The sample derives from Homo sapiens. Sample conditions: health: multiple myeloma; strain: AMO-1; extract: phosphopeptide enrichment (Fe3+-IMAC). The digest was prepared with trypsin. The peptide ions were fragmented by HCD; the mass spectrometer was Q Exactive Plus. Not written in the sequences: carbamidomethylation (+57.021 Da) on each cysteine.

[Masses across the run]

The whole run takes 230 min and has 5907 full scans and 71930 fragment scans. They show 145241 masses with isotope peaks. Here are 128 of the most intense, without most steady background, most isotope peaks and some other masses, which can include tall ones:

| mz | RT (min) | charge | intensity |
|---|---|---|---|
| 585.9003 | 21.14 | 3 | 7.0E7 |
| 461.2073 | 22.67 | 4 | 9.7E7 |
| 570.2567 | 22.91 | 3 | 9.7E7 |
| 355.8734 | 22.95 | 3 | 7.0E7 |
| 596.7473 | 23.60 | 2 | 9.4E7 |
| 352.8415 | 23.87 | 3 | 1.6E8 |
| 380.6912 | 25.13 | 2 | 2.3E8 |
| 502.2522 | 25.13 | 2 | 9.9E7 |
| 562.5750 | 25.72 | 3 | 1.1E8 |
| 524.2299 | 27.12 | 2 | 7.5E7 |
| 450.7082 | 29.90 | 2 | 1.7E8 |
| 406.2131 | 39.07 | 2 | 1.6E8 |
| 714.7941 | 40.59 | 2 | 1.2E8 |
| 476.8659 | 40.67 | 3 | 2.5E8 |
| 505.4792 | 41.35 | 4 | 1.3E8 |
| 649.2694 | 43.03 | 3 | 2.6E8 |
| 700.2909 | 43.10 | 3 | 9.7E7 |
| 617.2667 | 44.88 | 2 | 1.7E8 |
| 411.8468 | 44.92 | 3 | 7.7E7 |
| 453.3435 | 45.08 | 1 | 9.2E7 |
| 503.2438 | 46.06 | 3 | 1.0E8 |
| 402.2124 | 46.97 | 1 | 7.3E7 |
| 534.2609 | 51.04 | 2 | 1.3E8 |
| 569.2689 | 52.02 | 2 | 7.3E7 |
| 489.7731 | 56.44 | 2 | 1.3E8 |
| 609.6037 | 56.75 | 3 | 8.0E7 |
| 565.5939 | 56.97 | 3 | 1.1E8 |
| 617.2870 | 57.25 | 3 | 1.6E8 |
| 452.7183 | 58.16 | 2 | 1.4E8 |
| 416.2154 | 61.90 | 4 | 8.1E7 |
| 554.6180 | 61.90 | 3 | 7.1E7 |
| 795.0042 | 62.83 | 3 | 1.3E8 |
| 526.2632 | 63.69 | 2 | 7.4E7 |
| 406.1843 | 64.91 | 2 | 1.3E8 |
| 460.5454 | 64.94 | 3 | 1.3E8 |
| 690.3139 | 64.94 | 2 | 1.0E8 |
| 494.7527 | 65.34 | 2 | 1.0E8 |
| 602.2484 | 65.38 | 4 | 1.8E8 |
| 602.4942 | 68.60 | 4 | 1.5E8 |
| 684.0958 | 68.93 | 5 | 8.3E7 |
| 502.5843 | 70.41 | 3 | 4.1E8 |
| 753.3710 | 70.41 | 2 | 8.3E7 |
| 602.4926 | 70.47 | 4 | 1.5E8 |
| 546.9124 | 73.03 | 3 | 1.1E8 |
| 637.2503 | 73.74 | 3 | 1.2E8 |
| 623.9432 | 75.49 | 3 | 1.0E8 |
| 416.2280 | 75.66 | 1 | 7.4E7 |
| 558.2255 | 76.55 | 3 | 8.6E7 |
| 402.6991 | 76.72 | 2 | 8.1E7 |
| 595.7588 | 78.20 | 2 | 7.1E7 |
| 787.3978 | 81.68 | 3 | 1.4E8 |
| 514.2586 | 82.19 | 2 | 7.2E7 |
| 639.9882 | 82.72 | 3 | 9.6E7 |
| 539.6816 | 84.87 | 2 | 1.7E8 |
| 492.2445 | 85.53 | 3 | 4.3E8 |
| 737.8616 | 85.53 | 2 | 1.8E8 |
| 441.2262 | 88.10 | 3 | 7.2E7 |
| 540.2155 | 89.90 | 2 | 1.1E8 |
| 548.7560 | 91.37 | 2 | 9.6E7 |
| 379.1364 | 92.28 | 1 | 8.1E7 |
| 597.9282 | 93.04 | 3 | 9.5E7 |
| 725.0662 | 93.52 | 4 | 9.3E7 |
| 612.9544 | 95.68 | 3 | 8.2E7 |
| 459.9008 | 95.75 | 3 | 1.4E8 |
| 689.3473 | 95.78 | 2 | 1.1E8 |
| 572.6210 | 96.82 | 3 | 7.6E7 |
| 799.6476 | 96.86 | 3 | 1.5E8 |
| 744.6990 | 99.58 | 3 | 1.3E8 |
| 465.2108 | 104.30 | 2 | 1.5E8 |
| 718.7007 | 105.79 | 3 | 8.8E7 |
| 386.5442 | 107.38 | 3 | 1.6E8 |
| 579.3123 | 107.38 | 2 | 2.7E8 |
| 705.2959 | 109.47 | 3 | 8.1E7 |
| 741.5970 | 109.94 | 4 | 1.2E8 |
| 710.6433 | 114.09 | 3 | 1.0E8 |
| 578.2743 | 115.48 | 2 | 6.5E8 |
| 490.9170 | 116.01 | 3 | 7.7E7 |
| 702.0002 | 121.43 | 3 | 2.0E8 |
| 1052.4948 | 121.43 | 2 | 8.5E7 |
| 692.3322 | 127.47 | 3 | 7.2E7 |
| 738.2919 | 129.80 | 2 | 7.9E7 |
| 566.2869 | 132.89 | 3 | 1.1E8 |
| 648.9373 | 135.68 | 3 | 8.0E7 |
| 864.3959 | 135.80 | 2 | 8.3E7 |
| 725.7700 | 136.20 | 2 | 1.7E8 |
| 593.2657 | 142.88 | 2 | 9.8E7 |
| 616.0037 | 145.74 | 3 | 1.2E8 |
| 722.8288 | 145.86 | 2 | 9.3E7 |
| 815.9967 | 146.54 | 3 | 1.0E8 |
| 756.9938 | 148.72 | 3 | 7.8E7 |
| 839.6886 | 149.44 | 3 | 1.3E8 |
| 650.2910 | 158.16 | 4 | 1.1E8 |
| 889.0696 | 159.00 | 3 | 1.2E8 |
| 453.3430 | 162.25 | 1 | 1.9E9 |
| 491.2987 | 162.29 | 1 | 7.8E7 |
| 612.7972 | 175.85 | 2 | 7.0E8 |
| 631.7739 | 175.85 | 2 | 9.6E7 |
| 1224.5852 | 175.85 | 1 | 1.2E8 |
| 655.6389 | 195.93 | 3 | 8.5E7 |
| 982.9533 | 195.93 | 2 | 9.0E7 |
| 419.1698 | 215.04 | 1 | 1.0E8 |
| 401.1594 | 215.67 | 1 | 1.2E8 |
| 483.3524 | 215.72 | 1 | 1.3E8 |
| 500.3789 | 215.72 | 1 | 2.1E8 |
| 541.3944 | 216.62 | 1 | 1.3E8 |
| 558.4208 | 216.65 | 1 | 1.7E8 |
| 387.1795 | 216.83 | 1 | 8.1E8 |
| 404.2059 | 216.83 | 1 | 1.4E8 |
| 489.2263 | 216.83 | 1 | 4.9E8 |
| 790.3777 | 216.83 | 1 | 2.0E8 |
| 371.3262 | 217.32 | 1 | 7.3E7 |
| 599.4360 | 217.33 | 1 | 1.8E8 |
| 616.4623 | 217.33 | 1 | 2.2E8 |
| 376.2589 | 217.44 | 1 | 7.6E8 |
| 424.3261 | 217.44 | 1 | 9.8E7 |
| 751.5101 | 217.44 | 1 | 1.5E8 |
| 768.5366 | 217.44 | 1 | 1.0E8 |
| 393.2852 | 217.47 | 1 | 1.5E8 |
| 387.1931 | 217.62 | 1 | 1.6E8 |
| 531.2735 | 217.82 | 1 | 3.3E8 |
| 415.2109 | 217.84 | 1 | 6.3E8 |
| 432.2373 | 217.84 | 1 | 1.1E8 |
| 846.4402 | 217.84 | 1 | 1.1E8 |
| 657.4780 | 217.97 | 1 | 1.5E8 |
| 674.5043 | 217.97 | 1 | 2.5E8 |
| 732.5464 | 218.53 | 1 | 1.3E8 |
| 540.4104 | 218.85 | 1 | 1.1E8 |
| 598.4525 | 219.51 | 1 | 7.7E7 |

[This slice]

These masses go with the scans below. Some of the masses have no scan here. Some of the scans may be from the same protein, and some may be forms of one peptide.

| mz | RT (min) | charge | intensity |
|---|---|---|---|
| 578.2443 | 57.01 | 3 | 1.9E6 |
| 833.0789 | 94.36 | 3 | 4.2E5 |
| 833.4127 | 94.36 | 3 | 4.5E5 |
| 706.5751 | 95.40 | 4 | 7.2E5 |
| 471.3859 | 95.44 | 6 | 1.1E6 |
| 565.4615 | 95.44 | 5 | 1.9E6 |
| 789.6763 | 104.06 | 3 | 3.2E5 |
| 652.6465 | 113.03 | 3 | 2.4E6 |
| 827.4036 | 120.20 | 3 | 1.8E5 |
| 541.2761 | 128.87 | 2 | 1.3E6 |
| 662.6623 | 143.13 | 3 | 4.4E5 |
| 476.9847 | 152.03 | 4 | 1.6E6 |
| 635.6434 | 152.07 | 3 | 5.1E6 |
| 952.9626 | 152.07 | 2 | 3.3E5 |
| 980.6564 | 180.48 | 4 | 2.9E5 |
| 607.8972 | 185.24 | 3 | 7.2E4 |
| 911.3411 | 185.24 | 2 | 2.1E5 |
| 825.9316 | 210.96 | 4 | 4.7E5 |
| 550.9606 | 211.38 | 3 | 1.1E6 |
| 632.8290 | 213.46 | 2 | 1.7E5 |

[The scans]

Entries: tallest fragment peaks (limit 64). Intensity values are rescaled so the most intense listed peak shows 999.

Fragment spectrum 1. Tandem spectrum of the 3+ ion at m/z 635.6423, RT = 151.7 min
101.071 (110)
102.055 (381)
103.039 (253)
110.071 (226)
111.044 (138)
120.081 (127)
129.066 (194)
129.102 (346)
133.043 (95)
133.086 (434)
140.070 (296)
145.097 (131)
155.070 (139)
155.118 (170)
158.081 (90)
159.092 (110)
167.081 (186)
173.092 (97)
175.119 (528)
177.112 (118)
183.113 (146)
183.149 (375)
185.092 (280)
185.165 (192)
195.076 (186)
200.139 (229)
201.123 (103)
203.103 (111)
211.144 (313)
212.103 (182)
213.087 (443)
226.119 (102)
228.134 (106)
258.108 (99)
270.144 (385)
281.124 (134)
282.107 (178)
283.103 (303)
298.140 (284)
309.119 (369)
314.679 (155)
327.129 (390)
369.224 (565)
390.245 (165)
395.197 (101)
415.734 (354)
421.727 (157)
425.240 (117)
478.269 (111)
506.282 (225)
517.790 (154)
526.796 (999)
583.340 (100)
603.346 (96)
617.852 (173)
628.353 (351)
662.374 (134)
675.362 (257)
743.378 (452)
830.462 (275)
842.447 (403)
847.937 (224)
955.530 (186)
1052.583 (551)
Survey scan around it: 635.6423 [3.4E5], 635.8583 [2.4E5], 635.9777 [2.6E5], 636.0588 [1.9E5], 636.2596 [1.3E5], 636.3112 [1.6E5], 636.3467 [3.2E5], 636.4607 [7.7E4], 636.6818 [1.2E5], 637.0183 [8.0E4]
Rank 1: ETNLDS(ph)LPLVDTHSKR, probability 0.98
Protein: Vimentin (VIM, P08670)
Peak annotations:
175.119 → y1
390.245 → y3
628.353 → y5
314.679 → y5^2
743.378 → y6
842.447 → y7
421.727 → y7^2
955.530 → y8
478.269 → y8^2
1052.583 → y9
526.796 → y9^2
583.340 → y10^2
517.790 → y9-H2O^2
617.852 → y11-H3PO4^2
675.362 → y12-H3PO4^2
213.087 → b2-H2O
327.129 → b3-H2O
102.055 → a1
203.103 → a2
183.149 → int LP-CO
200.139 → int NL-CO
211.144 → int LP
228.134 → int NL
425.240 → int PLVD
110.071 → imm H

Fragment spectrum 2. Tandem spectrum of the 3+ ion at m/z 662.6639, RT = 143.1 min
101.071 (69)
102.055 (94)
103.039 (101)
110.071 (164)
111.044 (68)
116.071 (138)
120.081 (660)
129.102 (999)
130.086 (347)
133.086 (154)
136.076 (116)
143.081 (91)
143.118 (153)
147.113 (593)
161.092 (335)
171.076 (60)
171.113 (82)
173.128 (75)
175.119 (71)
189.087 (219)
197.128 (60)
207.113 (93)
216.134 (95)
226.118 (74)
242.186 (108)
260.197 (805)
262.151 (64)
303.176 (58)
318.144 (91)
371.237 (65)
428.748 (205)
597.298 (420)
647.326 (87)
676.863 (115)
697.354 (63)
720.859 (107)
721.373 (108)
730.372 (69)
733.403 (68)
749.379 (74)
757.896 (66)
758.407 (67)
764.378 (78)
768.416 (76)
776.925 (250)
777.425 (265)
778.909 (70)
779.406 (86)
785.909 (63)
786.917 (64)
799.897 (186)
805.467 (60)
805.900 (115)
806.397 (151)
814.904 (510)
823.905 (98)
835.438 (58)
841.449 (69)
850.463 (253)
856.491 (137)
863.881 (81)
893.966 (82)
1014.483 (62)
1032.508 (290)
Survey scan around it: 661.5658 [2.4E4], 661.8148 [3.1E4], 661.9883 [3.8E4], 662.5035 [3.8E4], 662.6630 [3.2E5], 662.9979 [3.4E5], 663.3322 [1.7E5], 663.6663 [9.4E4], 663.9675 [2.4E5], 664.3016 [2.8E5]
Rank 1: TSFSLSRPSS(ph)PRVEDLK, probability 0.85; else TSFSLSRPS(ph)SPRVEDLK, probability 0.10
Too few site-determining ions to place the modification firmly.
Protein: RNA exonuclease 1 homolog (REXO1, Q8N1G1)
Peak annotations for the first candidate:
147.113 → y1
260.197 → y2
856.491 → y7
428.748 → y7^2
189.087 → b2
779.406 → b7
129.102 → y1-H2O
130.086 → y1-NH3
242.186 → y2-H2O
676.863 → y12-H3PO4^2
733.403 → y13-H3PO4^2
776.925 → y14-H3PO4^2
850.463 → y15-H3PO4^2
171.076 → b2-H2O
318.144 → b3-H2O
1032.508 → b10-H3PO4
814.904 → b15-H3PO4^2
161.092 → a2
597.298 → int PRVED
102.055 → imm E
120.081 → imm F
777.425 → y14-H3PO4^2 iso1

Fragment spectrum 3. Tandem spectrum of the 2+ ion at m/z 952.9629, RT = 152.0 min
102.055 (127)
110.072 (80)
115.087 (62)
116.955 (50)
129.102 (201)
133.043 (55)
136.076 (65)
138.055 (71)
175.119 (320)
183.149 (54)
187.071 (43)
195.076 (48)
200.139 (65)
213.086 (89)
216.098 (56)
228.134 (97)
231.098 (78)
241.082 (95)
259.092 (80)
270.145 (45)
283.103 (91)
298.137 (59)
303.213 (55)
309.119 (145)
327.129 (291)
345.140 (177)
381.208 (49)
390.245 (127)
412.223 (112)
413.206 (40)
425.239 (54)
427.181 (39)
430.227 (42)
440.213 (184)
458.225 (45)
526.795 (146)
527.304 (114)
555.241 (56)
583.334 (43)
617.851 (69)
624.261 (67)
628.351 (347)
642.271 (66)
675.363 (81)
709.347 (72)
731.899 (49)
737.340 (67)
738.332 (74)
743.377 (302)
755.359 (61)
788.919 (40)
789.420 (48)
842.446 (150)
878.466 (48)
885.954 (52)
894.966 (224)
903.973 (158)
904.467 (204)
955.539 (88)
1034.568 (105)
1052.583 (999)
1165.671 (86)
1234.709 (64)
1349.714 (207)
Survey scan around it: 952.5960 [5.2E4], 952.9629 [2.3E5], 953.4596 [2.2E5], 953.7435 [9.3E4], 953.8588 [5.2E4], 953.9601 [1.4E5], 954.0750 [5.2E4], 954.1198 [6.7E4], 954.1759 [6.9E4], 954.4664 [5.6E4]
The same neutral mass as scan 1, in a different charge state and at about the same time. The peaks in common include scan 1's y3, y5, y6, y7, y8, y9, y9^2 and y10^2.
Rank 1: ETNLDS(ph)LPLVDTHSKR, probability 0.99
Protein: Vimentin (VIM, P08670)
Peak annotations:
175.119 → y1
303.213 → y2
390.245 → y3
527.304 → y4
628.351 → y5
743.377 → y6
842.446 → y7
955.539 → y8
1052.583 → y9
526.795 → y9^2
1165.671 → y10
583.334 → y10^2
231.098 → b2
345.140 → b3
458.225 → b4
1034.568 → y9-H2O
617.851 → y11-H3PO4^2
1349.714 → y12-H3PO4
675.363 → y12-H3PO4^2
731.899 → y13-H3PO4^2
788.919 → y14-H3PO4^2
213.086 → b2-H2O
327.129 → b3-H2O
440.213 → b4-H2O
555.241 → b5-H2O
642.271 → b6-H3PO4
755.359 → b7-H3PO4
709.347 → b13-H3PO4^2
102.055 → a1
430.227 → a4
903.973 → precursor-H3PO4^2
200.139 → int NL-CO
216.098 → int TN
228.134 → int NL
425.239 → int PLVD
110.072 → imm H
789.420 → y14-H3PO4^2 iso1
904.467 → precursor-H3PO4^2 iso1

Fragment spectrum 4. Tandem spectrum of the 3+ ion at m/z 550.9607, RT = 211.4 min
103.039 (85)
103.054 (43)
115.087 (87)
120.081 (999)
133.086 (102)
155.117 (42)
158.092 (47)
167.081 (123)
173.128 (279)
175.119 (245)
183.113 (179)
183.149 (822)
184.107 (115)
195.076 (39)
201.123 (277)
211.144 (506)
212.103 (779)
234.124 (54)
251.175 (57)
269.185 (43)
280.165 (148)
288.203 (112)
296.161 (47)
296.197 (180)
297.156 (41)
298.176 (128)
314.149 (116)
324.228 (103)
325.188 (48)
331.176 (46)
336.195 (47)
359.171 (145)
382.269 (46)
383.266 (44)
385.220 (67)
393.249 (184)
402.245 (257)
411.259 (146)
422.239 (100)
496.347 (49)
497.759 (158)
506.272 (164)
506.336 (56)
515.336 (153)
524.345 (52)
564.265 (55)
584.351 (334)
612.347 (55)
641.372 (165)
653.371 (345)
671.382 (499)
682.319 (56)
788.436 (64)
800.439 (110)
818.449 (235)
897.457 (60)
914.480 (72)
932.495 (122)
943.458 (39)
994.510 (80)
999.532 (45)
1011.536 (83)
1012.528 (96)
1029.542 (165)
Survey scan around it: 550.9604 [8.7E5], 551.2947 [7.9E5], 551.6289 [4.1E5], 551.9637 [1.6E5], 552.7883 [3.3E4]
Rank 1: ISLPLPNFSS(ph)LNLR, probability 0.95
Protein: Vimentin (VIM, P08670)
Peak annotations:
175.119 → y1
288.203 → y2
402.245 → y3
564.265 → y9^2
201.123 → b2
411.259 → b4
524.345 → b5
158.092 → y1-NH3
385.220 → y3-NH3
584.351 → y5-H3PO4
671.382 → y6-H3PO4
336.195 → y6-H3PO4^2
818.449 → y7-H3PO4
932.495 → y8-H3PO4
1029.542 → y9-H3PO4
183.113 → b2-H2O
296.197 → b3-H2O
393.249 → b4-H2O
506.336 → b5-H2O
173.128 → a2
383.266 → a4
496.347 → a5
183.149 → int LP-CO
184.107 → int PN-CO
211.144 → int LP
212.103 → int PN
280.165 → int SLP-H2O
298.176 → int SLP
324.228 → int LPL
325.188 → int LPN
359.171 → int PNF
422.239 → int PLPN
120.081 → imm F

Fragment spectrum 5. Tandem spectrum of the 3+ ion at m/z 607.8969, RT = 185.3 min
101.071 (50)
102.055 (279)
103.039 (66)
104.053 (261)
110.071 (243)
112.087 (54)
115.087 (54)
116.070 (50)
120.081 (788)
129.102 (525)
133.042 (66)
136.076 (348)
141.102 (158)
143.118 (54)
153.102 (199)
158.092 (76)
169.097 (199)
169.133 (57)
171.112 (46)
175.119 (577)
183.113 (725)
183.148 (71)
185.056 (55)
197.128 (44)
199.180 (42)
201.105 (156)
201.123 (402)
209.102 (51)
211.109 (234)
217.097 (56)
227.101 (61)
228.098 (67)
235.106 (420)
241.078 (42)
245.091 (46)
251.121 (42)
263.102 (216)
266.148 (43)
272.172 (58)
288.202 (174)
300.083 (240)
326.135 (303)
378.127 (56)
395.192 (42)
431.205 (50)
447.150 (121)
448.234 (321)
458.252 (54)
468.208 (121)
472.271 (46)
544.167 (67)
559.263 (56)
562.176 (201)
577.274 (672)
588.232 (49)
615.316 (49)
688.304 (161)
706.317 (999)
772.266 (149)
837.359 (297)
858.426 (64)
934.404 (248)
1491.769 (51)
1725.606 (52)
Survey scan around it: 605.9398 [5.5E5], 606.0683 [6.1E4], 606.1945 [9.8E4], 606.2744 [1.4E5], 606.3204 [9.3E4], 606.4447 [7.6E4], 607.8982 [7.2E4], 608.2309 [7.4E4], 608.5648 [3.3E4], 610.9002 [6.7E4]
Rank 1: EVDFDS(ph)DPMEECLR, probability 0.99
Protein: RNA exonuclease 1 homolog (REXO1, Q8N1G1)
Peak annotations:
175.119 → y1
288.202 → y2
448.234 → y3
577.274 → y4
706.317 → y5
837.359 → y6
934.404 → y7
158.092 → y1-NH3
431.205 → y3-NH3
559.263 → y4-H2O
688.304 → y5-H2O
211.109 → b2-H2O
326.135 → b3-H2O
588.232 → b5-H2O
102.055 → a1
201.123 → a2
235.106 → int DF-CO
263.102 → int DF
378.127 → int DFD
104.053 → imm M
112.087 → imm R-NH3
120.081 → imm F
133.042 → imm C(cam)

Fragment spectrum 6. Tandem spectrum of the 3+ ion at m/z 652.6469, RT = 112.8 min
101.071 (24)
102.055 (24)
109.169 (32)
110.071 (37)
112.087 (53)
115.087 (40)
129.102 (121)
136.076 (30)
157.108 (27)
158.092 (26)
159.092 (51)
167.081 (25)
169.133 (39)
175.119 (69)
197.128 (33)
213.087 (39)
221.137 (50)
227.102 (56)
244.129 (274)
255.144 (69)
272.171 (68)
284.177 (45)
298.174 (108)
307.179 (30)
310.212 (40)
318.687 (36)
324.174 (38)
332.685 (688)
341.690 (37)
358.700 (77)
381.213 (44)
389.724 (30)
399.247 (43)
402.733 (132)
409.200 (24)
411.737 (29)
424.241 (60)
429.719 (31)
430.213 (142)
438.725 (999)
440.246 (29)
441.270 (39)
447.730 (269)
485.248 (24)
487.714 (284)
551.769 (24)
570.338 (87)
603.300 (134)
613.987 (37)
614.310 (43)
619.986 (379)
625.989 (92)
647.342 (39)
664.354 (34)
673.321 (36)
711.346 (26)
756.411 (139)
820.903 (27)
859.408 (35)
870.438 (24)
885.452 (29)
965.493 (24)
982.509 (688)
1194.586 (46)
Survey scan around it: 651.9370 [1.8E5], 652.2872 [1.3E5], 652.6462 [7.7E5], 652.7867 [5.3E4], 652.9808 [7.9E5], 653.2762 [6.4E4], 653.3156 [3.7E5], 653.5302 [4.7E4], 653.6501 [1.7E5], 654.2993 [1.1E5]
Rank 1: RQRPGS(ph)PDPEWGLQPR, probability 0.99
Protein: Transmembrane protein C16orf54 (C16orf54, Q6UWD8)
Peak annotations:
175.119 → y1
272.171 → y2
570.338 → y5
756.411 → y6
885.452 → y7
982.509 → y8
1194.586 → y10
441.270 → b3
221.137 → b3^2
298.174 → b5^2
859.408 → b7
487.714 → b8^2
157.108 → y1-H2O
158.092 → y1-NH3
255.144 → y2-NH3
965.493 → y8-NH3
424.241 → b3-NH3
664.354 → b6-H3PO4
332.685 → b6-H3PO4^2
381.213 → b7-H3PO4^2
438.725 → b8-H3PO4^2
551.769 → b10-H3PO4^2
673.321 → b12-H3PO4^2
619.986 → precursor-H3PO4^3
213.087 → int PD
227.102 → int PE
485.248 → int WGLQ
711.346 → int PEWGLQ
101.071 → imm Q
102.055 → imm E
112.087 → imm R-NH3
159.092 → imm W

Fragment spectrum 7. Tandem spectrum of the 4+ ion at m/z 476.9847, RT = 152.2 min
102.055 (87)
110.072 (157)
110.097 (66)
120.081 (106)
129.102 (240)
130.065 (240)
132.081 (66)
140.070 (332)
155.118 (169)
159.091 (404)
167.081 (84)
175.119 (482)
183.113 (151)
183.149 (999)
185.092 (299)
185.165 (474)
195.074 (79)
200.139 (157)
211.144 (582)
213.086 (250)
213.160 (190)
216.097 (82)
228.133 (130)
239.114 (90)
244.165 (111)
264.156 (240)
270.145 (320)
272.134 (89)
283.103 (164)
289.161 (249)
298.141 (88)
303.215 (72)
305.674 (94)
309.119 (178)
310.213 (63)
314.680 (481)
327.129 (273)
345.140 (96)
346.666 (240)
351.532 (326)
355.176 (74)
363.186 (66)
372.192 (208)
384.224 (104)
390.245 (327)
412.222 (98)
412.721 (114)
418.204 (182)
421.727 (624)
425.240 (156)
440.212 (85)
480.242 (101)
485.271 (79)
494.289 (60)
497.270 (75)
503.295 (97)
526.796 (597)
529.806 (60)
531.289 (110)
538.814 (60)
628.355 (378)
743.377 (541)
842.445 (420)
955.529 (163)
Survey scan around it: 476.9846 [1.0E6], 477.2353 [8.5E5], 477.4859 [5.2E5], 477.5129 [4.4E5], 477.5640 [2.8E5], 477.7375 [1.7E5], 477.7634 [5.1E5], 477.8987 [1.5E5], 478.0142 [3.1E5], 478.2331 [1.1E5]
Same neutral mass as scan 3, in a different charge state and at about the same time. Shared peaks include scan 3's y1, y2, y3, y5, y6, y7, y8 and y9^2.
Rank 1: ETNLDS(ph)LPLVDTHSKR, probability 0.85; else ET(ph)NLDSLPLVDTHSKR, probability 0.10
Too few site-determining ions to place the modification firmly.
Protein: Vimentin (VIM, P08670)
Peak annotations for the first candidate:
175.119 → y1
303.215 → y2
390.245 → y3
264.156 → y4^2
628.355 → y5
314.680 → y5^2
743.377 → y6
372.192 → y6^2
842.445 → y7
421.727 → y7^2
955.529 → y8
526.796 → y9^2
351.532 → y9^3
345.140 → b3
305.674 → y5-H2O^2
363.186 → y6-H2O^2
412.721 → y7-H2O^2
213.086 → b2-H2O
327.129 → b3-H2O
440.212 → b4-H2O
102.055 → a1
183.149 → int LP-CO
185.165 → int LV-CO
200.139 → int NL-CO
211.144 → int LP
213.160 → int LV
216.097 → int TN
228.133 → int NL
239.114 → int TH
310.213 → int PLV
425.240 → int PLVD
110.072 → imm H

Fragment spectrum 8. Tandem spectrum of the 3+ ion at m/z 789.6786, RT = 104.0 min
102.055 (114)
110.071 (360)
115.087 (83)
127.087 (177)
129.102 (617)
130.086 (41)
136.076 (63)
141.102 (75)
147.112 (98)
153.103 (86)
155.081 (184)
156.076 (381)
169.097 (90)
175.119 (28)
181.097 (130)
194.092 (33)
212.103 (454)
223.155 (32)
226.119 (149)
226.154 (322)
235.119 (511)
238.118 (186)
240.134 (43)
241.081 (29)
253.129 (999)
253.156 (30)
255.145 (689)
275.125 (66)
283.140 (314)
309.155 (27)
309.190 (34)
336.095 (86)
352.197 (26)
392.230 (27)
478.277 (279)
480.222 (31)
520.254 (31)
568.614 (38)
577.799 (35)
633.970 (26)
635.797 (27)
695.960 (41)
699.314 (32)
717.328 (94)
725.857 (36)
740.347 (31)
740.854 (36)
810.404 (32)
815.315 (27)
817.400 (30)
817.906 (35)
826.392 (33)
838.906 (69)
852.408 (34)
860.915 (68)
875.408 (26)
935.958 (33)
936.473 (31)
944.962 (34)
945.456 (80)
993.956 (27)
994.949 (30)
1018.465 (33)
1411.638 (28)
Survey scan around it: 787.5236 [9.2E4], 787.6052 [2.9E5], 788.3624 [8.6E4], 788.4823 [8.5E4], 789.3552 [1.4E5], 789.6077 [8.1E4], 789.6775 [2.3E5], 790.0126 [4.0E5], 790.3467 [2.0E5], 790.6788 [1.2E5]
Rank 1: GPGAPAS(ph)PSASHPQGLDTT(ph)PKPH, probability 0.60; else GPGAPAS(ph)PSASHPQGLDT(ph)TPKPH, probability 0.20
Too few site-determining ions to place the modification firmly.
Protein: Rho GTPase-activating protein 4 (ARHGAP4, P98171), if the peptide is right
Peak annotations for the first candidate:
156.076 → y1
253.129 → y2
478.277 → y4
635.797 → y11^2
875.408 → y16^2
155.081 → b2
212.103 → b3
283.140 → b4
235.119 → y2-H2O
993.956 → y19-H3PO4^2
194.092 → b3-H2O
520.254 → b7-H3PO4
127.087 → a2
255.145 → a4
141.102 → int AP-CO
169.097 → int AP
226.119 → int PQ
226.154 → int PK
240.134 → int APA
336.095 → int PAS(ph)
480.222 → int PSASH
110.071 → imm H

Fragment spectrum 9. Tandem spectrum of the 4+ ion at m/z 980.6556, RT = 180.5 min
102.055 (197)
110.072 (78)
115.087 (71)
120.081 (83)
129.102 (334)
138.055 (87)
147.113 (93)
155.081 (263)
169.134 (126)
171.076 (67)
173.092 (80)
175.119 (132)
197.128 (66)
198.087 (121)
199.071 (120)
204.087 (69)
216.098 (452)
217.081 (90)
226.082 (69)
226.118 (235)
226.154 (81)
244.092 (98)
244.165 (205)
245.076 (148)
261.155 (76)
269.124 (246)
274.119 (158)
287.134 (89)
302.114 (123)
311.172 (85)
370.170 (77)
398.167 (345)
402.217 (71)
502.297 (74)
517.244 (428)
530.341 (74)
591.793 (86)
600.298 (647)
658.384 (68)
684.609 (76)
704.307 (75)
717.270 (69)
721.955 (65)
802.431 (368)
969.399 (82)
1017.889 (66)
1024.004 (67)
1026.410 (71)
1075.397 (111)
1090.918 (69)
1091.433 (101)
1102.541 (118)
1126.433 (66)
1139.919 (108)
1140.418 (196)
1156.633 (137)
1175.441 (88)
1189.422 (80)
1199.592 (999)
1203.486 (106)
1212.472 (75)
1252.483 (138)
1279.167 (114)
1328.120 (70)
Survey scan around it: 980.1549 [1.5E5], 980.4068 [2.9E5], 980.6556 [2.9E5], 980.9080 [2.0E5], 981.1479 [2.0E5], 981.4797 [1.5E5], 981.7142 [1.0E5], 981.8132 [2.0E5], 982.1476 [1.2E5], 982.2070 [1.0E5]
Rank 1: KLCDPFGSCDARFS(ph)DS(ph)EDEAATVPGNEPTTASTPK at M+2, probability 0.40; else KLCDPFGS(ph)CDARFS(ph)DSEDEAATVPGNEPTTASTPK at M+2, probability 0.30; else KLCDPFGS(ph)CDARFSDS(ph)EDEAATVPGNEPTTASTPK at M+2, probability 0.20
Too few site-determining ions to place the modification firmly.
Protein: RNA exonuclease 1 homolog (REXO1, Q8N1G1)
Peak annotations for the first candidate:
147.113 → y1
244.165 → y2
802.431 → y8
1102.541 → y11
1199.592 → y12
600.298 → y12^2
402.217 → b3
517.244 → b4
704.307 → b12^2
129.102 → y1-H2O
226.154 → y2-H2O
1017.889 → b17-H3PO4^2
1075.397 → b18-H3PO4^2
1139.919 → b19-H3PO4^2
1175.441 → b20-H3PO4^2
269.124 → int PGN
398.167 → int PGNE
102.055 → imm E
120.081 → imm F
1140.418 → b19-H3PO4^2 iso1

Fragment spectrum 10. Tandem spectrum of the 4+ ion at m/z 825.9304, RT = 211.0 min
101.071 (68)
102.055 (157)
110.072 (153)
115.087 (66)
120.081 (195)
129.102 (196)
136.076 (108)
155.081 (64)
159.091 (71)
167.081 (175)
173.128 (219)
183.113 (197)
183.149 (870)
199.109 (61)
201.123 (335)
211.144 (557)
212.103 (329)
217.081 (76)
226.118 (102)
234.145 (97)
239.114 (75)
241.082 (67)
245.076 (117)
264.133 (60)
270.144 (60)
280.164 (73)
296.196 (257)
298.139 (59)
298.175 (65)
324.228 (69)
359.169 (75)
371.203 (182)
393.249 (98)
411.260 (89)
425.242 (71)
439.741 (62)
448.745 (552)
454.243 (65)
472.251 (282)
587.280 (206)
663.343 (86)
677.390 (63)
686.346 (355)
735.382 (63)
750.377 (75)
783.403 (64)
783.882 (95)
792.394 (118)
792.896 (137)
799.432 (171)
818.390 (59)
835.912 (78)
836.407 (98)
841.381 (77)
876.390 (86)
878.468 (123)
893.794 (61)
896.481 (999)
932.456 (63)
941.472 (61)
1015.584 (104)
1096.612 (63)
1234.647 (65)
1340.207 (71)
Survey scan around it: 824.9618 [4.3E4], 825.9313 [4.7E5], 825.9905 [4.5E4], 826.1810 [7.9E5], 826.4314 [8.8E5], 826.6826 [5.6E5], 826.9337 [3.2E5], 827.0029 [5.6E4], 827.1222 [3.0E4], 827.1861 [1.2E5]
Rank 1: ISLPLPNFSS(ph)LNLRETNLDSLPLVDTHSK, probability 0.35; else ISLPLPNFS(ph)SLNLRETNLDSLPLVDTHSK, probability 0.30; else ISLPLPNFSSLNLRET(ph)NLDSLPLVDTHSK, probability 0.15; else ISLPLPNFSSLNLRETNLDS(ph)LPLVDTHSK, probability 0.05
Too few site-determining ions to place the modification firmly.
Protein: Vimentin (VIM, P08670)
Peak annotations for the first candidate:
234.145 → y2
371.203 → y3
472.251 → y4
587.280 → y5
686.346 → y6
799.432 → y7
896.481 → y8
448.745 → y8^2
201.123 → b2
411.260 → b4
129.102 → y1-H2O
454.243 → y4-H2O
878.468 → y8-H2O
439.741 → y8-H2O^2
1234.647 → y22-H3PO4^2
183.113 → b2-H2O
296.196 → b3-H2O
393.249 → b4-H2O
173.128 → a2
183.149 → int LP-CO
211.144 → int LP
212.103 → int PN
217.081 → int DT
239.114 → int TH
280.164 → int SLP-H2O
298.175 → int SLP
324.228 → int LPL
359.169 → int PNF
425.242 → int PLVD
663.343 → int PLVDTH
102.055 → imm E
110.072 → imm H
120.081 → imm F

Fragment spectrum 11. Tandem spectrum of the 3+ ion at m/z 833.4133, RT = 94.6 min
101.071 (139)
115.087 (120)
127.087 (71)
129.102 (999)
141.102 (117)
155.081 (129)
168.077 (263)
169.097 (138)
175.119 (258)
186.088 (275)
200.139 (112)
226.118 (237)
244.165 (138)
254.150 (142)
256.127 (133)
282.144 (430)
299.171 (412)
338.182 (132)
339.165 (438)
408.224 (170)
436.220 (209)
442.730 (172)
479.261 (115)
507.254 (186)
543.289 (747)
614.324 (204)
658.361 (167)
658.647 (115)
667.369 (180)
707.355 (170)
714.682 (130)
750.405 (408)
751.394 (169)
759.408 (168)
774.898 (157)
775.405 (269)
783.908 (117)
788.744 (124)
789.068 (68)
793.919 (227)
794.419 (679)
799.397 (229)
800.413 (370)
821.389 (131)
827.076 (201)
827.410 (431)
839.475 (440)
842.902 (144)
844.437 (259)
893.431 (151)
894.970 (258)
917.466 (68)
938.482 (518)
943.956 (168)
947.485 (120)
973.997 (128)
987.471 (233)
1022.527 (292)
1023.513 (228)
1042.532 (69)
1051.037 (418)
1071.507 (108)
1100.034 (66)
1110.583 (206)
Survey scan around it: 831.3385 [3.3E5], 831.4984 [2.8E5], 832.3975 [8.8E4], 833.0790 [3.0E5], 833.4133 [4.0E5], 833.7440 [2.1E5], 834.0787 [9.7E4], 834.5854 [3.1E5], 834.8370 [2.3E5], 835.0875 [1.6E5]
Rank 1: QGLGPASTTSPSPGPRS(ph)PKAPPSSR at M+1, probability 0.90; else QGLGPASTTSPS(ph)PGPRSPKAPPSSR at M+1, probability 0.10
Too few site-determining ions to place the modification firmly.
Protein: Rho GTPase-activating protein 4 (ARHGAP4, P98171)
Peak annotations for the first candidate:
175.119 → y1
543.289 → y5
614.324 → y6
839.475 → y8
707.355 → y13^2
799.397 → y15^2
842.902 → y16^2
893.431 → y17^2
943.956 → y18^2
987.471 → y19^2
1071.507 → y21^2
1100.034 → y22^2
186.088 → b2
299.171 → b3
658.361 → y13-H3PO4^2
750.405 → y15-H3PO4^2
793.919 → y16-H3PO4^2
844.437 → y17-H3PO4^2
894.970 → y18-H3PO4^2
938.482 → y19-H3PO4^2
973.997 → y20-H3PO4^2
1022.527 → y21-H3PO4^2
1051.037 → y22-H3PO4^2
168.077 → b2-H2O
282.144 → b3-NH3
338.182 → b4-H2O
339.165 → b4-NH3
436.220 → b5-NH3
507.254 → b6-NH3
101.071 → a1
800.413 → precursor-H3PO4^3
827.076 → precursor-H2O^3
827.410 → precursor-NH3^3
127.087 → int GP-CO
141.102 → int PA-CO
155.081 → int GP
169.097 → int PA
200.139 → int KA
226.118 → int GPA
256.127 → int PAS
794.419 → y16-H3PO4^2 iso1

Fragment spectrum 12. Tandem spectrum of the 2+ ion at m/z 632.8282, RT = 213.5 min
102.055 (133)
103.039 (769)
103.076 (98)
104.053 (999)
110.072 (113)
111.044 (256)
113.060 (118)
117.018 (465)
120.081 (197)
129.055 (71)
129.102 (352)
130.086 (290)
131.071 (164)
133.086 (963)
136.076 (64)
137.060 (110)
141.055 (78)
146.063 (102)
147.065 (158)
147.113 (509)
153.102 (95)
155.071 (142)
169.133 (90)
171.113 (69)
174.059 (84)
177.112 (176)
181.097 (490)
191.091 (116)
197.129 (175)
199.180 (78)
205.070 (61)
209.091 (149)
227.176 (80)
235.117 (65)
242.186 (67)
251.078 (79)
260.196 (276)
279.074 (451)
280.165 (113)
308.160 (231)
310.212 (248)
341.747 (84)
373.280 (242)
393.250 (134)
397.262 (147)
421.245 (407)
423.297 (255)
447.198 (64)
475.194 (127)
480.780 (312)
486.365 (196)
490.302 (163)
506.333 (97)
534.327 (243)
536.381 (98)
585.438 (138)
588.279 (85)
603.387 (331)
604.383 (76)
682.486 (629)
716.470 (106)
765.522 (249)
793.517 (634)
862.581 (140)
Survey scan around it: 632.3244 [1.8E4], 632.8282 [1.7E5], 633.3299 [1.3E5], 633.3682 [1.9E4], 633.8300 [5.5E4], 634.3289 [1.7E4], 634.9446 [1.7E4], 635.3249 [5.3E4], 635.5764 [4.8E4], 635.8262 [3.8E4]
Rank 1: (ac)-MMPT(ph)PVILLK, probability 0.99
Protein: T-complex protein 1 subunit eta (CCT7, Q99832)
Peak annotations:
147.113 → y1
260.196 → y2
373.280 → y3
486.365 → y4
585.438 → y5
682.486 → y6
341.747 → y6^2
480.780 → y8^2
174.059 → b1
129.102 → y1-H2O
130.086 → y1-NH3
242.186 → y2-H2O
765.522 → y7-H3PO4
862.581 → y8-H3PO4
146.063 → a1
310.212 → int PVI
423.297 → int PVIL
475.194 → int PT(ph)PV
536.381 → int PVILL
588.279 → int PT(ph)PVI
104.053 → imm M

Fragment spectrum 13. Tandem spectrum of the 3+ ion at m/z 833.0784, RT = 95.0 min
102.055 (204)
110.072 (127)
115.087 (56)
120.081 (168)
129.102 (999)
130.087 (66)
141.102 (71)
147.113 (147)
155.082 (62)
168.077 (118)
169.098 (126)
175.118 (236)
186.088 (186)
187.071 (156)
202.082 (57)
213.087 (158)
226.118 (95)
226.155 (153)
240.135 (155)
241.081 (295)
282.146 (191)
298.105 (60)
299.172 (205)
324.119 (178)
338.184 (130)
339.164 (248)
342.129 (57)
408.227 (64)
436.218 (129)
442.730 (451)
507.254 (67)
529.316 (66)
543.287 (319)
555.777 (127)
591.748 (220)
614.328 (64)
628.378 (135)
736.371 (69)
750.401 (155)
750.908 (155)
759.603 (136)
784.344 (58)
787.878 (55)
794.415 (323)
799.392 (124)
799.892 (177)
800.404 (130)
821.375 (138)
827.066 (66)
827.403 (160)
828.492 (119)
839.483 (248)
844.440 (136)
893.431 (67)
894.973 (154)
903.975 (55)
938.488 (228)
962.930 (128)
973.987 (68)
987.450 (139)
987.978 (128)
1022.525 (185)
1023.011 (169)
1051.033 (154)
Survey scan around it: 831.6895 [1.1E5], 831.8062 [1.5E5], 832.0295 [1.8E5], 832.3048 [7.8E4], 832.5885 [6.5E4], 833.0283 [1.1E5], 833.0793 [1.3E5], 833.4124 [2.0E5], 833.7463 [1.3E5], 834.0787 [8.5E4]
Rank 1: QGLGPASTTSPSPGPRS(ph)PKAPPSSR, probability 0.60; else QGLGPASTTSPS(ph)PGPRSPKAPPSSR, probability 0.35
Too few site-determining ions to place the modification firmly.
Protein: Rho GTPase-activating protein 4 (ARHGAP4, P98171)
Peak annotations for the first candidate:
175.118 → y1
543.287 → y5
614.328 → y6
839.483 → y8
799.392 → y15^2
893.431 → y17^2
1023.011 → y20^2
186.088 → b2
299.172 → b3
750.401 → y15-H3PO4^2
844.440 → y17-H3PO4^2
894.973 → y18-H3PO4^2
938.488 → y19-H3PO4^2
973.987 → y20-H3PO4^2
1022.525 → y21-H3PO4^2
1051.033 → y22-H3PO4^2
168.077 → b2-H2O
282.146 → b3-NH3
338.184 → b4-H2O
339.164 → b4-NH3
436.218 → b5-NH3
507.254 → b6-NH3
821.375 → b17-NH3^2
800.404 → precursor-H3PO4^3
827.066 → precursor-H2O^3
827.403 → precursor-NH3^3
141.102 → int PA-CO
155.082 → int GP
169.098 → int PA
226.118 → int GPA
226.155 → int PK
750.908 → y15-H3PO4^2 iso1
799.892 → y15^2 iso1

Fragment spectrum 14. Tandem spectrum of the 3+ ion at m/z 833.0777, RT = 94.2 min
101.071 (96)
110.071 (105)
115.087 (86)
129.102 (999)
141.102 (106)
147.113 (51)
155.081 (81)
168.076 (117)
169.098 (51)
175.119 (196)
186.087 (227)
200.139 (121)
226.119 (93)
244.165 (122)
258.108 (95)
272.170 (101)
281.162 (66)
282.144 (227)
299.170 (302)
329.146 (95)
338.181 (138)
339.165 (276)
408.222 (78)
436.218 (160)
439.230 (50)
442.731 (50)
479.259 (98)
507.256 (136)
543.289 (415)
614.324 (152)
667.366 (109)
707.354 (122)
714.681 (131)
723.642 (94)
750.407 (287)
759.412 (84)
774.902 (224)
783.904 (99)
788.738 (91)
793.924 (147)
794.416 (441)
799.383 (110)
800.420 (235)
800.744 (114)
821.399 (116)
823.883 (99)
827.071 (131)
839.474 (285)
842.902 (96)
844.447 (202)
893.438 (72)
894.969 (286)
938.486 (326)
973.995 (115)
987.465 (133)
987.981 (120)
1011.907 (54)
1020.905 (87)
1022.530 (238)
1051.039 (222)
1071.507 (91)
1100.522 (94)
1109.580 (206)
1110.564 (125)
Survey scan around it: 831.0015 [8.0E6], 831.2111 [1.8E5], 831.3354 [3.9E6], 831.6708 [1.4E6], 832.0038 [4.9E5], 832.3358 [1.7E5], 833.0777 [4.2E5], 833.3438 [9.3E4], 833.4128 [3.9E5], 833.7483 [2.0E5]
Rank 1: QGLGPASTTSPSPGPRS(ph)PKAPPSSR, probability 0.50; else QGLGPASTTSPS(ph)PGPRSPKAPPSSR, probability 0.35; else QGLGPASTTS(ph)PSPGPRSPKAPPSSR, probability 0.15
Too few site-determining ions to place the modification firmly.
Protein: Rho GTPase-activating protein 4 (ARHGAP4, P98171)
Peak annotations for the first candidate:
175.119 → y1
543.289 → y5
614.324 → y6
839.474 → y8
707.354 → y13^2
842.902 → y16^2
893.438 → y17^2
987.465 → y19^2
1071.507 → y21^2
186.087 → b2
299.170 → b3
750.407 → y15-H3PO4^2
793.924 → y16-H3PO4^2
844.447 → y17-H3PO4^2
894.969 → y18-H3PO4^2
938.486 → y19-H3PO4^2
973.995 → y20-H3PO4^2
1022.530 → y21-H3PO4^2
1051.039 → y22-H3PO4^2
168.076 → b2-H2O
281.162 → b3-H2O
282.144 → b3-NH3
338.181 → b4-H2O
339.165 → b4-NH3
436.218 → b5-NH3
507.256 → b6-NH3
101.071 → a1
800.420 → precursor-H3PO4^3
827.071 → precursor-H2O^3
141.102 → int PA-CO
155.081 → int GP
169.098 → int PA
200.139 → int KA
226.119 → int GPA

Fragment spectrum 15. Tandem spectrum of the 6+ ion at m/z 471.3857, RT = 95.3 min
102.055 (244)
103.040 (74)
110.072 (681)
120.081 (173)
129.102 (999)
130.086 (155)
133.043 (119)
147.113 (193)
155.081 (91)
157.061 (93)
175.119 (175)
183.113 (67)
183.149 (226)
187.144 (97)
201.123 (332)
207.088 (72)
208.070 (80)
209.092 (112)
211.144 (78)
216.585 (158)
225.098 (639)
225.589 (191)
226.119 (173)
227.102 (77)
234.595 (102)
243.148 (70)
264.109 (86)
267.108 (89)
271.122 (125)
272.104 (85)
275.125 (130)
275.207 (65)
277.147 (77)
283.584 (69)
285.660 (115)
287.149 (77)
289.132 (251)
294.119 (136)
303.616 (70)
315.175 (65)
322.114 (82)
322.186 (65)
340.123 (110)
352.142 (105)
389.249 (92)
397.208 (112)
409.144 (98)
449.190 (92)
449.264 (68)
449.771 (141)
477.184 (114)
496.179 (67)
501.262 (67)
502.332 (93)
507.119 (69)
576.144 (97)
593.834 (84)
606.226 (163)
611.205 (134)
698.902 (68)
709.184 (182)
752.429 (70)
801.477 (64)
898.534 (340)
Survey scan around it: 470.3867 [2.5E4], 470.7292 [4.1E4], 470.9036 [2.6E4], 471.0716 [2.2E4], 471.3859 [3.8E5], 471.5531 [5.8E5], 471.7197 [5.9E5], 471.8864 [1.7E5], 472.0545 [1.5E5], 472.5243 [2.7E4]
Rank 1: SHS(ph)DSDLSDHHEPICKPGLELNKK, probability 0.90; else SHSDS(ph)DLSDHHEPICKPGLELNKK, probability 0.05
Too few site-determining ions to place the modification firmly.
Protein: Protein phosphatase Slingshot homolog 2 (SSH2, Q76I76)
Peak annotations for the first candidate:
147.113 → y1
275.207 → y2
389.249 → y3
502.332 → y4
801.477 → y7
898.534 → y8
449.771 → y8^2
593.834 → y10^2
698.902 → y12^2
225.098 → b2
507.119 → b4
709.184 → b6
129.102 → y1-H2O
130.086 → y1-NH3
207.088 → b2-H2O
294.119 → b3-H3PO4
409.144 → b4-H3PO4
496.179 → b5-H3PO4
576.144 → b5-H2O
611.205 → b6-H3PO4
322.114 → int SDH-H2O
340.123 → int SDH
397.208 → int PGLE
477.184 → int SDHH
102.055 → imm E
110.072 → imm H
133.043 → imm C(cam)

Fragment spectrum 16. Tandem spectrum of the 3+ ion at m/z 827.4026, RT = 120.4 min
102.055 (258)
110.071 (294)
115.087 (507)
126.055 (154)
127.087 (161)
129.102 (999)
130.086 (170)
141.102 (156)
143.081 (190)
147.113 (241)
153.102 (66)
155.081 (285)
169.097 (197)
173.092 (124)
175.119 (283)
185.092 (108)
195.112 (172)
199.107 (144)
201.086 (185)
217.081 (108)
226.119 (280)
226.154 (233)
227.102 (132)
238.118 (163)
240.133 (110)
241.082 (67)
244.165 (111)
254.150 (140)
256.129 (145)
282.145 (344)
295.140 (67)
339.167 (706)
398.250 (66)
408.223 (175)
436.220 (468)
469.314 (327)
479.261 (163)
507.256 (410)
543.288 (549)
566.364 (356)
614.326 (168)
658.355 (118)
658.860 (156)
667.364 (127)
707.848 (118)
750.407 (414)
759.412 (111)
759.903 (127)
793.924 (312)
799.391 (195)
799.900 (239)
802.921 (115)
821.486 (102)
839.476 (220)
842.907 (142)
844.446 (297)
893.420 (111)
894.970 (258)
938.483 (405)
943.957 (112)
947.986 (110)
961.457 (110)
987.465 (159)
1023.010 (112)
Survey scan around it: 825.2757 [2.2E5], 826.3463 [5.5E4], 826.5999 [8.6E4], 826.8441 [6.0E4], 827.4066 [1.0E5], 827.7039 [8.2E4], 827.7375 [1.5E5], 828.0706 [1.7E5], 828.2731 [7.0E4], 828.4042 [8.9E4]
Rank 1: (pyro)-QGLGPASTTSPS(ph)PGPRSPKAPPSSR, probability 0.70; else (pyro)-QGLGPASTTSPSPGPRS(ph)PKAPPSSR, probability 0.25
Too few site-determining ions to place the modification firmly.
Protein: Rho GTPase-activating protein 4 (ARHGAP4, P98171)
Peak annotations for the first candidate:
175.119 → y1
543.288 → y5
614.326 → y6
839.476 → y8
667.364 → y13^2
799.391 → y15^2
842.907 → y16^2
893.420 → y17^2
943.957 → y18^2
987.465 → y19^2
1023.010 → y20^2
282.145 → b3
339.167 → b4
436.220 → b5
507.256 → b6
658.355 → y13-H2O^2
658.860 → y13-NH3^2
750.407 → y15-H3PO4^2
793.924 → y16-H3PO4^2
844.446 → y17-H3PO4^2
894.970 → y18-H3PO4^2
938.483 → y19-H3PO4^2
254.150 → a3
408.223 → a5
479.261 → a6
127.087 → int GP-CO
141.102 → int PA-CO
155.081 → int GP
169.097 → int PA
185.092 → int SP
195.112 → int PP
226.119 → int GPA
226.154 → int PK
238.118 → int PAS-H2O
256.129 → int PAS
799.900 → y15^2 iso1

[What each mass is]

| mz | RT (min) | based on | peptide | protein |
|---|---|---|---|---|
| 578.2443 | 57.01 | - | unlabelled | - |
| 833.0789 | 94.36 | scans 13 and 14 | QGLGPASTTSPSPGPRS(ph)PKAPPSSR (site uncertain) | ARHGAP4 |
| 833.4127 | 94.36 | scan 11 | QGLGPASTTSPSPGPRS(ph)PKAPPSSR at M+1 (site uncertain) | ARHGAP4 |
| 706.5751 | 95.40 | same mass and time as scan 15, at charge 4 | SHS(ph)DSDLSDHHEPICKPGLELNKK (site uncertain) | SSH2 |
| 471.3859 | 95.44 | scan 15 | SHS(ph)DSDLSDHHEPICKPGLELNKK (site uncertain) | SSH2 |
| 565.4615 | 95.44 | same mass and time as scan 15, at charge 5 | SHS(ph)DSDLSDHHEPICKPGLELNKK (site uncertain) | SSH2 |
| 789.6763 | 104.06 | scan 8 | GPGAPAS(ph)PSASHPQGLDTT(ph)PKPH (uncertain) | ARHGAP4, if the peptide is right |
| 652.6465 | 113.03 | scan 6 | RQRPGS(ph)PDPEWGLQPR | C16orf54 |
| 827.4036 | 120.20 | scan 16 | (pyro)-QGLGPASTTSPS(ph)PGPRSPKAPPSSR (site uncertain) | ARHGAP4 |
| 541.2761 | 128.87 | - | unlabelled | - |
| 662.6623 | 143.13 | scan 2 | TSFSLSRPSS(ph)PRVEDLK (site uncertain) | REXO1 |
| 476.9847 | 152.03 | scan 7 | ETNLDS(ph)LPLVDTHSKR (site uncertain) | VIM |
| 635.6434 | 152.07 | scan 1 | ETNLDS(ph)LPLVDTHSKR | VIM |
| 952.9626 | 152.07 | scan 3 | ETNLDS(ph)LPLVDTHSKR | VIM |
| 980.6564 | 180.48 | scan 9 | KLCDPFGSCDARFS(ph)DS(ph)EDEAATVPGNEPTTASTPK at M+2 (site uncertain) | REXO1 |
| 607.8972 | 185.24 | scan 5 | EVDFDS(ph)DPMEECLR | REXO1 |
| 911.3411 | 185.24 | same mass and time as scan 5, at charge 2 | EVDFDS(ph)DPMEECLR | REXO1 |
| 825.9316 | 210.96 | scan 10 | ISLPLPNFSS(ph)LNLRETNLDSLPLVDTHSK (site uncertain) | VIM |
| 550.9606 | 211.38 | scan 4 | ISLPLPNFSS(ph)LNLR | VIM |
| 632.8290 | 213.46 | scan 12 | (ac)-MMPT(ph)PVILLK | CCT7 |

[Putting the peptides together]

- Scans 1, 3, 4, 7 and 10: 3 peptides of Vimentin (VIM, P08670). These scans cover residues 411-440 of its 466 residues.
- Scans 2, 5 and 9: 3 peptides of RNA exonuclease 1 homolog (REXO1, Q8N1G1). These scans cover residues 274-308, 605-618 and 905-921 of its 1221 residues.